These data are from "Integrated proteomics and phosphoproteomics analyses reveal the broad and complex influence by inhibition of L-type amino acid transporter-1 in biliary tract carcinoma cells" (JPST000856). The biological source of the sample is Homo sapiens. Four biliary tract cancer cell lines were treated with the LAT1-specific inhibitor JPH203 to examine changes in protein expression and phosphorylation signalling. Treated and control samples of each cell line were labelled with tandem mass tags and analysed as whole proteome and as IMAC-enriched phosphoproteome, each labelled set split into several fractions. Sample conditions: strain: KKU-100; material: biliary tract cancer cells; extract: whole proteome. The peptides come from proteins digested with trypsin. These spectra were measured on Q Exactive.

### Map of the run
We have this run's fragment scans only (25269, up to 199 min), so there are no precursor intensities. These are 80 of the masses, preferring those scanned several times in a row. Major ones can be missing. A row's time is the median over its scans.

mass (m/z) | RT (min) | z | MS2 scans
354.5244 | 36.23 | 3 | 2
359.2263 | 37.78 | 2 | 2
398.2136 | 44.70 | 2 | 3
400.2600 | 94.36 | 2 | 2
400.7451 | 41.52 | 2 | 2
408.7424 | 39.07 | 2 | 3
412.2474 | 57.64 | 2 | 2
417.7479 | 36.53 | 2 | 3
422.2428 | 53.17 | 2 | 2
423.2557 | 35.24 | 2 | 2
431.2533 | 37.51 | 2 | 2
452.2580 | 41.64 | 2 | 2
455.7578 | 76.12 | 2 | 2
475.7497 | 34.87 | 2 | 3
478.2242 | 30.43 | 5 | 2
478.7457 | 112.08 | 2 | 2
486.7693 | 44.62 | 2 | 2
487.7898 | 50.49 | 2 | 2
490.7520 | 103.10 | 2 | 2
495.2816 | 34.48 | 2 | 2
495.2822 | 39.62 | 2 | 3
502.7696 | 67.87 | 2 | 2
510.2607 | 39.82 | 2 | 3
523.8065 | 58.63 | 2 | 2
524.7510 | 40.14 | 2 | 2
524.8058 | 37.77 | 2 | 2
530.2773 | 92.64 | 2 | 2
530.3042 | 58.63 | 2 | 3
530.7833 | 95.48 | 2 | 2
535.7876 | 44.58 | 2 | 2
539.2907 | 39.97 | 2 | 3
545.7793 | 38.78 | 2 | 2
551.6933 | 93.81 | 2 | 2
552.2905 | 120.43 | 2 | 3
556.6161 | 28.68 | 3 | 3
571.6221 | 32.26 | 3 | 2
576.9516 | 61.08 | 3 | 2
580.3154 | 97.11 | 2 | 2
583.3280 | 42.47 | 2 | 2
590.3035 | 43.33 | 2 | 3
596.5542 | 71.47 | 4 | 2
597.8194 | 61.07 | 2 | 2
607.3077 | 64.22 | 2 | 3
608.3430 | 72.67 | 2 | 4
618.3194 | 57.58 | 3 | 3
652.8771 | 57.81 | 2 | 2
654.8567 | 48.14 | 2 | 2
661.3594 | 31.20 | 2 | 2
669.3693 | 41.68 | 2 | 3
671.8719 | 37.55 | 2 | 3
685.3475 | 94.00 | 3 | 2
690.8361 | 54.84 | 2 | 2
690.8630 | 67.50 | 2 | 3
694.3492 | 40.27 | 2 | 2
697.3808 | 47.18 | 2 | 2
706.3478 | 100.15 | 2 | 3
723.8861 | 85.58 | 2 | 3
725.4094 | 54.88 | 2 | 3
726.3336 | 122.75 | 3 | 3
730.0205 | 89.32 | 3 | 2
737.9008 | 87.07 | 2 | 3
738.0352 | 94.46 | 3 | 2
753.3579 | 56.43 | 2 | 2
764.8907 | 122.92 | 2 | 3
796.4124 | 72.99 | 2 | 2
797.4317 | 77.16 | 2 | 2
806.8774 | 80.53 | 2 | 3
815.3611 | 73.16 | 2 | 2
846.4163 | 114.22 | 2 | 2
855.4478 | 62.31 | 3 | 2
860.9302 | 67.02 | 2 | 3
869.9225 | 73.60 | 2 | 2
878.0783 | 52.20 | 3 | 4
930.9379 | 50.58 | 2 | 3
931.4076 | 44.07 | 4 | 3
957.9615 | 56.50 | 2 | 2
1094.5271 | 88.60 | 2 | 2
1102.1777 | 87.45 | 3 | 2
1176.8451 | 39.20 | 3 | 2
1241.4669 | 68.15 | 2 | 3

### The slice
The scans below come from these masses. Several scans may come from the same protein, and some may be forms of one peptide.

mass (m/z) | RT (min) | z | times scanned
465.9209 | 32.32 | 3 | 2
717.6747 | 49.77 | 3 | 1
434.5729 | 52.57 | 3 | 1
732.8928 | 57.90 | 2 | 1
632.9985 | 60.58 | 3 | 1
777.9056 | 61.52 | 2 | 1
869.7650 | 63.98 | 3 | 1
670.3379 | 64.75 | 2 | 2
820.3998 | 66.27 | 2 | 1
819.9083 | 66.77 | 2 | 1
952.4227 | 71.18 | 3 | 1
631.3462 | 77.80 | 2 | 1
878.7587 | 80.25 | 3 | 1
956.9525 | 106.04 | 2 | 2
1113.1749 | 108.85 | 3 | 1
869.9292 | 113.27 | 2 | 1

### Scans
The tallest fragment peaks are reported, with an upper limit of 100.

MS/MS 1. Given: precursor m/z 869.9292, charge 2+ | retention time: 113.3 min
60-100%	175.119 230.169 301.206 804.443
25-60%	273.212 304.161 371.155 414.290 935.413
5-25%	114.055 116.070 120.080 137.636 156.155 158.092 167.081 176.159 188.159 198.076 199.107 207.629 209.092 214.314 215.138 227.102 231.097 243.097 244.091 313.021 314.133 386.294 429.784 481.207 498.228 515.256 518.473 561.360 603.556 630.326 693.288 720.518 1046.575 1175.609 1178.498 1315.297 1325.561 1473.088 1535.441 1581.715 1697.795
Marked peaks:
120.080: imm F
158.092: y1-17
175.119: y1
230.169: tag ion
244.091: int. AGD
273.212: a1
301.206: b1
304.161: y2
386.294: a2
414.290: b2
561.360: b3
693.288: y5
804.443: b6
935.413: y7
1046.575: b8
1175.609: b9
1178.498: y10
1325.561: y11
Suggested sequence: (+229.16)-ALFAGDIEEMEER, very high
Protein: Zinc phosphodiesterase ELAC protein 2 (ELAC2, Q9BQ52)

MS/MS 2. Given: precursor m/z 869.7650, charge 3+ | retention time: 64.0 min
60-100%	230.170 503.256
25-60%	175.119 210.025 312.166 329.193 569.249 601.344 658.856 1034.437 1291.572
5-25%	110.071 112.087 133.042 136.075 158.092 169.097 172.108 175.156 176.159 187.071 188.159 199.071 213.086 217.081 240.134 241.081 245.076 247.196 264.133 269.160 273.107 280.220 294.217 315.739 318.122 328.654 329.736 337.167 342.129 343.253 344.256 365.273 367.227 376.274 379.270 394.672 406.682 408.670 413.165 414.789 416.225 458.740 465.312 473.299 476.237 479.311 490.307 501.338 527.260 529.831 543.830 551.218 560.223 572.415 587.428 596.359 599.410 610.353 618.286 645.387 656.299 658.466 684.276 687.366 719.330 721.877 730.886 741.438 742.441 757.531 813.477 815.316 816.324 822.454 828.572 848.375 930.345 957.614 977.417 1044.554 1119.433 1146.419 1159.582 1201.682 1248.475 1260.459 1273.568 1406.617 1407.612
Marked peaks:
112.087: imm R-17
158.092: y1-17
175.119: y1
187.071: int. GE
199.071: int. TD-18
217.081: int. TD
230.170: tag ion
245.076: int. ED
294.217: b1(2+)
312.166: y3-17
329.193: y3
329.736: b2(2+)
379.270: b3(2+)
414.789: b4(2+)
416.225: y4
479.311: b5(2+)
503.256: y5
543.830: b6(2+)
587.428: b1
601.344: b7(2+)
618.286: y6
658.466: b2
658.856: b8(2+)
687.366: b9(2+)
719.330: y7
721.877: b10-18(2+)
730.886: b10(2+)
757.531: b3
828.572: b4
848.375: y8
957.614: b5
977.417: y9
1034.437: y10
1201.682: b7
1273.568: y13-18
1291.572: y13
Suggested sequence: (+229.16)-K(+229.16)AVAEEDN(+0.98)GSIGEETDSSPGR, very high
Protein: Stromal interaction molecule 1 (STIM1, Q13586)

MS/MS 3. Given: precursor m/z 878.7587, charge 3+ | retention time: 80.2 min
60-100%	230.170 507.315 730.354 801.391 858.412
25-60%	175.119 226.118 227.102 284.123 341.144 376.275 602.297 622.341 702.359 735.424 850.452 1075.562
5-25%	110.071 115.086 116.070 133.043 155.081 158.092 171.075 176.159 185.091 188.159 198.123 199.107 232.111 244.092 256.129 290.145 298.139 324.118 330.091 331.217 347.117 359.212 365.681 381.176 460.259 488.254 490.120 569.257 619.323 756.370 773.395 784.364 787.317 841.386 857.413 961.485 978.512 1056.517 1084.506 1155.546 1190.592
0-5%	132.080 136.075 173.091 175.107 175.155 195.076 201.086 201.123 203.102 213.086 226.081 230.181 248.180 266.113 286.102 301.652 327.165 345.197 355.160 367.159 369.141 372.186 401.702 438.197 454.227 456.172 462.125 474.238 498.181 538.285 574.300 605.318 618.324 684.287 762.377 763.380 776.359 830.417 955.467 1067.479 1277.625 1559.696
Marked peaks:
155.081: int. GP
173.091: int. AT
175.107: int. TT-28
185.091: int. DP-28
198.123: int. PQ-28
199.107: int. PE-28
201.086: int. EA
203.102: int. TT
213.086: int. DP
226.081: int. EN-18
226.118: int. PQ
227.102: int. PE
230.170: tag ion
244.092: int. EN
266.113: int. GPE-18
284.123: int. GPE
298.139: int. PEA
331.217: a1
341.144: int. DPQ
355.160: int. AGPE
359.212: b1
376.275: y1
454.227: int. PQDL
456.172: int. DPQD
460.259: a2
488.254: b2
507.315: y2
538.285: y7(2+)
569.257: int. PQDLD
574.300: a3
602.297: b3
605.318: y3-17
622.341: y3
702.359: a4
730.354: b4
735.424: y4
773.395: a5
784.364: b5-17
801.391: b5
830.417: a6
841.386: b6-17
850.452: y5
858.412: b6
955.467: b7
961.485: y6-17
978.512: y6
1056.517: a8
1067.479: b8-17
1075.562: y7
1084.506: b8
1155.546: b9
1190.592: y8
1277.625: y9
1559.696: b13
Suggested sequence: (+229.16)-EENQAGPEATTSDPQDLDMK(+229.16), very high
Protein: Paralemmin-1 (PALM, O75781)

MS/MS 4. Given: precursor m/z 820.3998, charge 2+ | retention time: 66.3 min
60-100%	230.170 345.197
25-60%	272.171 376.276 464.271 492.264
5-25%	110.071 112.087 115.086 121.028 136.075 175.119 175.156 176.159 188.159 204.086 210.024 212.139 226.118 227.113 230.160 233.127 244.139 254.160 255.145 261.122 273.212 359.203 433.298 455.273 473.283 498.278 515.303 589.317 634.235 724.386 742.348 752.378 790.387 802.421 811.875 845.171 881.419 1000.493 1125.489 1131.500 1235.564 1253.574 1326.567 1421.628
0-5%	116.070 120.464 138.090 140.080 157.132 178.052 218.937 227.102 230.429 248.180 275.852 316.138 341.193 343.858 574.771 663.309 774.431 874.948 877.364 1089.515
Marked peaks:
112.087: imm R-17
136.075: imm Y
175.119: y1
230.170: tag ion
254.160: y2-18
255.145: y2-17
272.171: y2
341.193: int. SRP
345.197: b1
464.271: a2
492.264: b2
498.278: y4-17
515.303: y4
574.771: y9(2+)
589.317: b3
634.235: int. PYEED
724.386: a4
742.348: y6-17
752.378: b4
881.419: b5
1125.489: b7
1131.500: y9-17
Suggested sequence: (+229.16)-DFPYEEDSRPR, very high
Protein: Splicing factor 45 (RBM17, Q96I25)

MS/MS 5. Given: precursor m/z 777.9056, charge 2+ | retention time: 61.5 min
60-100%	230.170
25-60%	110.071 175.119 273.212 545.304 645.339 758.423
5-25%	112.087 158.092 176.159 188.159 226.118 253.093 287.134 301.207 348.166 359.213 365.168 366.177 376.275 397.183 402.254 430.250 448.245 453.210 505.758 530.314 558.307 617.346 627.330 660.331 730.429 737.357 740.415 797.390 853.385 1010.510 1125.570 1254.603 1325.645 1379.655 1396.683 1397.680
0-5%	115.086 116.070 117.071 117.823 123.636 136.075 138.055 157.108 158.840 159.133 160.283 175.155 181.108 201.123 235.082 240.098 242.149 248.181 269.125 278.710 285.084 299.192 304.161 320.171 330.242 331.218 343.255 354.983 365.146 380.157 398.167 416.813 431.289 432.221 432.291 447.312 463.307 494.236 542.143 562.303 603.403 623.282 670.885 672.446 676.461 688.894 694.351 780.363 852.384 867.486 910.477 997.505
Marked peaks:
110.071: imm H
112.087: imm R-17
157.108: y1-18
158.092: y1-17
175.119: y1
201.123: int. SL
230.170: tag ion
242.149: int. LQ
253.093: int. HD
273.212: a1
287.134: y2-17
301.207: b1
304.161: y2
366.177: int. LHD
402.254: a2
430.250: b2
432.221: y3
448.245: b6(2+)
453.210: int. SLHD
494.236: int. HDLQ
505.758: b7(2+)
530.314: a3
545.304: y4
558.307: b3
562.303: b8(2+)
617.346: a4
627.330: b4-18
645.339: b4
660.331: y5
730.429: a5
740.415: b5-18
758.423: b5
780.363: y6-17
797.390: y6
910.477: y7
997.505: y8
1010.510: b7
1125.570: y9
1254.603: y10
Suggested sequence: (+229.16)-AEQSLHDLQER, very high
Protein: Stromal interaction molecule 1 (STIM1, Q13586)

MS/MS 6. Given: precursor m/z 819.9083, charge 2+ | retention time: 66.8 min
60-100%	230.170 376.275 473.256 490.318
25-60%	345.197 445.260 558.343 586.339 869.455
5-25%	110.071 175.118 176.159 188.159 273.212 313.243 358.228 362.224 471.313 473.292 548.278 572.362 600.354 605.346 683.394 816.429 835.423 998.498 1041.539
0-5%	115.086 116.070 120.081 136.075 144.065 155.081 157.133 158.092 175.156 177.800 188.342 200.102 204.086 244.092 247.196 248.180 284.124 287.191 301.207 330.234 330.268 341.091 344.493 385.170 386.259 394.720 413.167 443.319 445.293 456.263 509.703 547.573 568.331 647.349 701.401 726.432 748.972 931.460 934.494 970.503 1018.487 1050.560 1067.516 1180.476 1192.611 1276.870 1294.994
Marked peaks: none
Suggested sequence: no reliable match

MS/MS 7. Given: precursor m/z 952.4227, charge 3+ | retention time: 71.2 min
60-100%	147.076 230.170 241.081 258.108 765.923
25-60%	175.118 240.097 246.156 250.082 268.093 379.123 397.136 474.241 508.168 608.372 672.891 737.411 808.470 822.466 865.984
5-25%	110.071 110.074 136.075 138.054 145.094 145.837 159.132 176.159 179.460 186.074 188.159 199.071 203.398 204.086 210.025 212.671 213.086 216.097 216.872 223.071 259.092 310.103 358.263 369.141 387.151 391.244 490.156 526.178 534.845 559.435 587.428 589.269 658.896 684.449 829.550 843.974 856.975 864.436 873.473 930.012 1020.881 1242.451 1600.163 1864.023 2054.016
Marked peaks: none
Suggested sequence: unassigned

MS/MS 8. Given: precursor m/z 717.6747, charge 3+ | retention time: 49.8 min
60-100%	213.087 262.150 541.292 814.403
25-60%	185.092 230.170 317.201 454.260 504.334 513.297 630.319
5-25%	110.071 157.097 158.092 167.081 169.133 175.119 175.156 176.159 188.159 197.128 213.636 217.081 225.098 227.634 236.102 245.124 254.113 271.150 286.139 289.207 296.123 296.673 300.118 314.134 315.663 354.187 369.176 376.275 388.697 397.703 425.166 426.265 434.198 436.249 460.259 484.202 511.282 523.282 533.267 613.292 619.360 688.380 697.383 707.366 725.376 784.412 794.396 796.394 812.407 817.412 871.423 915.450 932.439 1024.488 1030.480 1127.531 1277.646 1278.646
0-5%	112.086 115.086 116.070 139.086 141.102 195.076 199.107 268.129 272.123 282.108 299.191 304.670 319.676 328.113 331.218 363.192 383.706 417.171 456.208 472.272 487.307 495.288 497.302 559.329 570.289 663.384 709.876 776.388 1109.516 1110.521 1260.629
Marked peaks:
110.071: imm H
112.086: imm R-17
157.097: int. VG
158.092: y1-17
167.081: int. SP-18
169.133: int. PV-28
175.119: y1
185.092: int. SP
197.128: int. PV
199.107: int. TP
213.087: int. PD
217.081: int. DT
225.098: int. HS
227.634: b2(2+)
230.170: tag ion
245.124: y2-17
254.113: int. SPS-18
262.150: y2
268.129: int. TPS-18
271.150: b3(2+)
272.123: int. SPS
282.108: int. SPD-18
286.139: int. TPS
289.207: a1
296.123: int. PDT-18
300.118: int. SPD
314.134: int. PDT
315.663: y6(2+)
317.201: b1
319.676: b4(2+)
328.113: int. DPD
354.187: b5-18(2+)
363.192: b5(2+)
369.176: int. PSSP
397.703: b6-18(2+)
417.171: y4-17
425.166: int. PDPD
426.265: a2
434.198: y4
436.249: b2-18
454.260: b2
456.208: int. PVGDS
484.202: int. PSSPD
513.297: a3
523.282: b3-18
533.267: y5
541.292: b3
613.292: y6-17
630.319: y6
697.383: a5
707.366: b5-18
725.376: b5
784.412: a6
794.396: b6-18
796.394: y8-18
812.407: b6
814.403: y8
915.450: y9
1024.488: b8
1030.480: y10
1109.516: y11-18
1110.521: y11-18 13C
1127.531: y11
Suggested sequence: (+229.16)-SHSPSSPDPDTPSPVGDSR, very high
Protein: Stromal interaction molecule 1 (STIM1, Q13586)

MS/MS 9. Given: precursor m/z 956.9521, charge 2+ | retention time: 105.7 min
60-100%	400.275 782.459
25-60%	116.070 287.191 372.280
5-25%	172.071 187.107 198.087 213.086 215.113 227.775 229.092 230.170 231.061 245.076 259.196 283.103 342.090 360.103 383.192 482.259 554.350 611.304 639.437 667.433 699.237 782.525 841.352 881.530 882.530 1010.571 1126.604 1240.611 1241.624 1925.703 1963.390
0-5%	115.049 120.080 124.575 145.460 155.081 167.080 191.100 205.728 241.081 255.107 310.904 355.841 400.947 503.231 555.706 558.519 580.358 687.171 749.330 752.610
Marked peaks:
115.049: int. GG
116.070: y1
155.081: int. PG
172.071: int. GGG
187.107: y2
229.092: int. GGGG
230.170: tag ion
231.061: int. DD
245.076: int. ED
259.196: a1
287.191: b1
342.090: int. EDD-18
360.103: int. EDD
372.280: a2
383.192: int. PGLD
400.275: b2
482.259: int. PGLDV
554.350: b4
611.304: int. PGLDVE
639.437: a5
667.433: b5
782.459: b6
881.530: b7
882.530: b7 13C
1010.571: b8
Suggested sequence: (+229.16)-GIPGLDVEDDEEGGGGAP, very high
Protein: A-kinase anchor protein 8-like (AKAP8L, Q9ULX6)

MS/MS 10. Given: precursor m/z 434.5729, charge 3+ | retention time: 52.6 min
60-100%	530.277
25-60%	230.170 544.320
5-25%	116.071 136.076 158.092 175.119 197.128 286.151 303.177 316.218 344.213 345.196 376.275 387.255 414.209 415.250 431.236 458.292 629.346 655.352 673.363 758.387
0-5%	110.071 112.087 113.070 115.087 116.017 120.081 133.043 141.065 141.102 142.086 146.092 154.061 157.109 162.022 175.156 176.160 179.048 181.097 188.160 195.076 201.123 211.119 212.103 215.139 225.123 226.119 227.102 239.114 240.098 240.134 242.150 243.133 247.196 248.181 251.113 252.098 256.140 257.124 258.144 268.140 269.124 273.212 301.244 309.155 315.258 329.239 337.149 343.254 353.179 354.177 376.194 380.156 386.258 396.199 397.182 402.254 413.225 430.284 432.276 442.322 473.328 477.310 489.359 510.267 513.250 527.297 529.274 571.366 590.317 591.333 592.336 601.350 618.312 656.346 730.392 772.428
Marked peaks:
112.087: imm R-17
157.109: y1-18
158.092: y1-17
175.119: y1
215.139: int. EL-28
225.123: int. EL-18
230.170: tag ion
242.150: int. LQ
243.133: int. EL
257.124: int. QQ
286.151: y2-17
303.177: y2
316.218: a1
344.213: b1
387.255: a2
413.225: y3-18
414.209: y3-17
415.250: b2
431.236: y3
513.250: b3-17
527.297: y4-17
530.277: b3
544.320: y4
601.350: a4
629.346: b4
655.352: y5-18
673.363: y5
730.392: a5
758.387: b5
772.428: y6
Suggested sequence: (+229.16)-NADVELQQR, very high
Protein: AP-2 complex subunit alpha-1 (AP2A1, O95782) (or a close relative)

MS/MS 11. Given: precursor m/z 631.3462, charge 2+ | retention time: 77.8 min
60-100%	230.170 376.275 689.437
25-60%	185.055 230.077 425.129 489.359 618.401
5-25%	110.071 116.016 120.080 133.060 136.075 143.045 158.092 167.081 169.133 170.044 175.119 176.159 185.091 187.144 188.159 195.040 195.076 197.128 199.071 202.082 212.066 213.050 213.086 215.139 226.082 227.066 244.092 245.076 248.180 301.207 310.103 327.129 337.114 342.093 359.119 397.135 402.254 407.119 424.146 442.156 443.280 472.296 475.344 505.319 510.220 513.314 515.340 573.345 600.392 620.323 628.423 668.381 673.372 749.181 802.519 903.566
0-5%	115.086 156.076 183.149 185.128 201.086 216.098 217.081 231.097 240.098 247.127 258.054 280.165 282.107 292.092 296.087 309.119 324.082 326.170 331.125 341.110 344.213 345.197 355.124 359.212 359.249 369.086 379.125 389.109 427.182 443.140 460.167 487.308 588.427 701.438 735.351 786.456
Marked peaks:
185.128: int. LA
187.144: int. TL-28
197.128: int. TL-18
201.086: int. AE
202.082: a2
212.066: b2-18
213.050: b2-17
213.086: int. ET-18
215.139: int. TL
216.098: int. NE-28
226.082: int. NE-18
230.077: b2
230.170: tag ion
231.097: int. ET
244.092: int. NE
331.125: a3
341.110: b3-18
342.093: b3-17
359.119: b3
359.249: y1-17
376.275: y1
442.156: b4-18
443.140: b4-17
443.280: y6-18(2+)
460.167: b4
489.359: y2
600.392: y3-18
618.401: y3
689.437: y4
802.519: y5
903.566: y6
Suggested sequence: DNETLAELK(+229.16), very high
Protein: Tropomodulin-3 (TMOD3, Q9NYL9)

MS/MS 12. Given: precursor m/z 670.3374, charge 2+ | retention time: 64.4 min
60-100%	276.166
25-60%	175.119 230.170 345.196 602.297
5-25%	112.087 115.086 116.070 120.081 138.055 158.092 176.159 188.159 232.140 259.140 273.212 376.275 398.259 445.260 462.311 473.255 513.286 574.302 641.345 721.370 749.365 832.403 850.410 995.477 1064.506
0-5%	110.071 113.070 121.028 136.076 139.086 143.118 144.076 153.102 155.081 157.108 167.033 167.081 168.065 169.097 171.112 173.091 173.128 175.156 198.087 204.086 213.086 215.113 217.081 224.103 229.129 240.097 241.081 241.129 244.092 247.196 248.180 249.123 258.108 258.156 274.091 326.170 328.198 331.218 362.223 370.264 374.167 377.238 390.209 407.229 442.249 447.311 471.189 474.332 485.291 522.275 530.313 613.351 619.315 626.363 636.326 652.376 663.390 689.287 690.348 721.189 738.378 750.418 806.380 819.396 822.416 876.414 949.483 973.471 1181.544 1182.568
Marked peaks:
112.087: imm R-17
120.081: imm F
157.108: y1-18
158.092: y1-17
175.119: y1
217.081: int. DT
230.170: tag ion
240.097: int. QE-18
249.123: int. FT
258.108: int. QE
258.156: y2-18
259.140: y2-17
276.166: y2
345.196: b1
374.167: y3-17
445.260: a2
473.255: b2
574.302: a3
602.297: b3
721.370: a4
738.378: y6
749.365: b4
822.416: a5
832.403: b5-18
850.410: b5
949.483: b6
995.477: y8
1064.506: b7
Suggested sequence: (+229.16)-DQEFTVDTR, very high
Protein: Filamin-B (FLNB, O75369)

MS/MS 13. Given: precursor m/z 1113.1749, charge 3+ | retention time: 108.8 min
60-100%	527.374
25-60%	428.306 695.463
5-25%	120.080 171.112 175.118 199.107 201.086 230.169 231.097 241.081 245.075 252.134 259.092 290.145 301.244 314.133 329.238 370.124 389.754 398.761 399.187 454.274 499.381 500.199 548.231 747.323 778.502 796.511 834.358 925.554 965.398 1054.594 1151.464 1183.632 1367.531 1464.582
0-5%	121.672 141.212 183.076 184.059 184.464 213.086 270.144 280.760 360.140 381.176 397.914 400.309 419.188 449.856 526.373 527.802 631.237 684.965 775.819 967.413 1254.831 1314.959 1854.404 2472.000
Marked peaks:
120.080: imm F
171.112: int. PT-28
175.118: y1
183.076: int. EA-18
199.107: int. PT
201.086: int. EA
213.086: int. TE-18
230.169: tag ion
231.097: int. TE
241.081: int. EE-18
245.075: int. DE
252.134: int. PAT-18
259.092: int. EE
270.144: int. PAT
290.145: y2
301.244: a1
314.133: int. PTD
329.238: b1
360.140: int. TEE
399.187: int. PATE
400.309: a2
419.188: y3
428.306: b2
499.381: a3
500.199: int. PTDGE
527.374: b3
548.231: y4
631.237: int. PTDGEM
695.463: b5
747.323: y6
778.502: b6-18
796.511: b6
834.358: y7
925.554: b7
965.398: y8
1054.594: b8
1151.464: y10
1183.632: b9
1367.531: y12
1464.582: y13
Suggested sequence: (+229.16)-VVVPATEEEAEVDEFPTDGEMSAQEEDR, very high
Protein: Pescadillo homolog (PES1, O00541)

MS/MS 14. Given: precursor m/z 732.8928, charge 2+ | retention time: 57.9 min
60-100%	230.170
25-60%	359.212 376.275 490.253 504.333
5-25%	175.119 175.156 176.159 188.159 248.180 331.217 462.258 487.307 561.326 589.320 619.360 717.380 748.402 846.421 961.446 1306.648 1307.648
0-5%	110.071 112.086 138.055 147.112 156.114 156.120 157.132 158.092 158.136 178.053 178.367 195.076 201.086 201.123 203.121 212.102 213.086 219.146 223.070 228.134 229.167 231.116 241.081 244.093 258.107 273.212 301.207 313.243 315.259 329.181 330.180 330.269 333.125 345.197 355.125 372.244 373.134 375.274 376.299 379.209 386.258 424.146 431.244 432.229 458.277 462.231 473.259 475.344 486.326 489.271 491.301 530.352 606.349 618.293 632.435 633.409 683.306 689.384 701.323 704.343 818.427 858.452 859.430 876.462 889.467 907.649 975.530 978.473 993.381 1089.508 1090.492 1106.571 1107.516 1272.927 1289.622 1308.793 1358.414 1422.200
Marked peaks:
203.121: int. MV-28
228.134: int. VQ
230.170: tag ion
231.116: int. MV
244.093: int. DQ
258.107: int. QE
331.217: a1
355.125: int. QED-18
359.212: b1
373.134: int. QED
376.275: y1
462.258: a2
486.326: y2-18
487.307: y2-17
490.253: b2
504.333: y2
561.326: a3
589.320: b3
619.360: y3
689.384: a4
717.380: b4
748.402: y4
818.427: a5
846.421: b5
858.452: y5-18
859.430: y5-17
876.462: y5
961.446: b6
975.530: y6
1089.508: b7
1106.571: y7
Suggested sequence: (+229.16)-EMVQEDQK(+229.16), very high
Protein: ADP-ribosylation factor-binding protein GGA1 (GGA1, Q9UJY5)

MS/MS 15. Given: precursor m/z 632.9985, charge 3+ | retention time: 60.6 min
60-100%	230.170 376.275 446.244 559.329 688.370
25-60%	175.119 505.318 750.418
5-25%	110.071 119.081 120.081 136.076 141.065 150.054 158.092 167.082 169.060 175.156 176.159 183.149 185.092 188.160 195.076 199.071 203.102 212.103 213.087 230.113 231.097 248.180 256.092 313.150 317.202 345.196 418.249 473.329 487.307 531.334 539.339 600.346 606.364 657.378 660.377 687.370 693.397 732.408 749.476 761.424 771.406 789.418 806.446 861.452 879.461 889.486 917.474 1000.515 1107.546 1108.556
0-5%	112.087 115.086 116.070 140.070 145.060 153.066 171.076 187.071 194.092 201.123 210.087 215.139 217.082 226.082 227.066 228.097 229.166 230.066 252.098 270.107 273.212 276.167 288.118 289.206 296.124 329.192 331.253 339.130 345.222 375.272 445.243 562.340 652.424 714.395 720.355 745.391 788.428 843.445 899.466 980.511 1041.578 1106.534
Marked peaks:
145.060: int. GS
169.060: int. EG-18
187.071: int. EG
203.102: int. ET-28
212.103: int. TQ-18
213.087: int. ET-18
230.113: int. TQ
230.170: tag ion
231.097: int. ET
270.107: int. TEG-18
288.118: int. TEG
289.206: a1
317.202: b1
376.275: y1
418.249: a2
446.244: b2
487.307: y2-18
505.318: y2
531.334: a3
559.329: b3
606.364: y3
660.377: a4
688.370: b4
693.397: y4
732.408: y5-18
750.418: y5
761.424: a5
771.406: b5-18
789.418: b5
861.452: y6-18
879.461: y6
889.486: a6
899.466: b6-18
917.474: b6
980.511: y7
1000.515: b7-18
Suggested sequence: (+229.16)-SEIETQTEGSTEK(+229.16), very high
Protein: Optineurin (OPTN, Q96CV9)

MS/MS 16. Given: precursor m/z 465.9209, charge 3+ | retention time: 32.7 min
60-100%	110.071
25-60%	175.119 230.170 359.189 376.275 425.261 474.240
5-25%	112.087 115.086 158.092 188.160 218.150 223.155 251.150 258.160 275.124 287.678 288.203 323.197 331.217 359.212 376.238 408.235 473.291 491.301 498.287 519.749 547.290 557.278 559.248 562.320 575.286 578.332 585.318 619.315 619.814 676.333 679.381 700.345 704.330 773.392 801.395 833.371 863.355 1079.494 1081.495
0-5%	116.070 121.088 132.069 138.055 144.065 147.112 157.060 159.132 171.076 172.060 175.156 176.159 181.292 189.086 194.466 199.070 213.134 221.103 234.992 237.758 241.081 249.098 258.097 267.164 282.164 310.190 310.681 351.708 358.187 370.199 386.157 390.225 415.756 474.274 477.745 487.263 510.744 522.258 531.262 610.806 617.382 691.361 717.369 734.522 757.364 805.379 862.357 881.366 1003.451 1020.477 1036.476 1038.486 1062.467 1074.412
Marked peaks:
112.087: imm R-17
230.170: tag ion
258.160: b2(2+)
331.217: a1
359.189: b4(2+)
359.212: b1
376.275: y1
473.291: y2-18
474.274: y2-17
491.301: y2
498.287: b2-17
510.744: b7(2+)
578.332: y3
585.318: b3-17
679.381: y4
700.345: b4-17
717.369: b4
801.395: b5-17
1003.451: b7-17
1020.477: b7
Suggested sequence: (+229.16)-ERSDTSDK(+229.16), very high
Protein: Interferon-induced GTP-binding protein Mx1 (MX1, P20591)
Another precursor seems to contribute: (+229.16)-EDTEEHHLR (3+), giving y1 175.119, y2 288.203, y3 425.261, b2 474.240, y4 562.320, b3 575.286, y5 691.361, b4 704.330, b5 833.371, y8 1036.476

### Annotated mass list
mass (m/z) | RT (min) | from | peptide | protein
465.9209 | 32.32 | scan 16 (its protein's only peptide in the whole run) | (+229.16)-ERSDTSDK(+229.16) | MX1 (rests on one peptide)
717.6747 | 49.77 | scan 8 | (+229.16)-SHSPSSPDPDTPSPVGDSR | STIM1
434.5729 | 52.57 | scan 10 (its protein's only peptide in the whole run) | (+229.16)-NADVELQQR | AP2A1 (or a close relative) (rests on one peptide)
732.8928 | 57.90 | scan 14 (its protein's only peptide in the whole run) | (+229.16)-EMVQEDQK(+229.16) | GGA1 (rests on one peptide)
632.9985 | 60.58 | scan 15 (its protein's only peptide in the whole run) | (+229.16)-SEIETQTEGSTEK(+229.16) | OPTN (rests on one peptide)
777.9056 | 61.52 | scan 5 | (+229.16)-AEQSLHDLQER | STIM1
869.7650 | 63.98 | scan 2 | (+229.16)-K(+229.16)AVAEEDN(+0.98)GSIGEETDSSPGR | STIM1
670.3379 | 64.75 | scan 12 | (+229.16)-DQEFTVDTR | FLNB
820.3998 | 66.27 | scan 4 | (+229.16)-DFPYEEDSRPR | RBM17
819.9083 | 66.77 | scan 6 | unknown | -
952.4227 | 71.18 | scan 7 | unknown | -
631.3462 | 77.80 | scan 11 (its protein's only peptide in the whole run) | DNETLAELK(+229.16) | TMOD3 (rests on one peptide)
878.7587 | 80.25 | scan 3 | (+229.16)-EENQAGPEATTSDPQDLDMK(+229.16) | PALM
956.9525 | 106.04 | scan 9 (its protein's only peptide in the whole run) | (+229.16)-GIPGLDVEDDEEGGGGAP | AKAP8L (rests on one peptide)
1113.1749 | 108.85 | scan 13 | (+229.16)-VVVPATEEEAEVDEFPTDGEMSAQEEDR | PES1
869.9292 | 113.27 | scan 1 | (+229.16)-ALFAGDIEEMEER | ELAC2

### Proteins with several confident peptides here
- Scans 2, 5 and 8: 3 peptides of Stromal interaction molecule 1 (STIM1, Q13586). These scans cover residues 254-264, 616-634 and 651-671 of its 685 residues.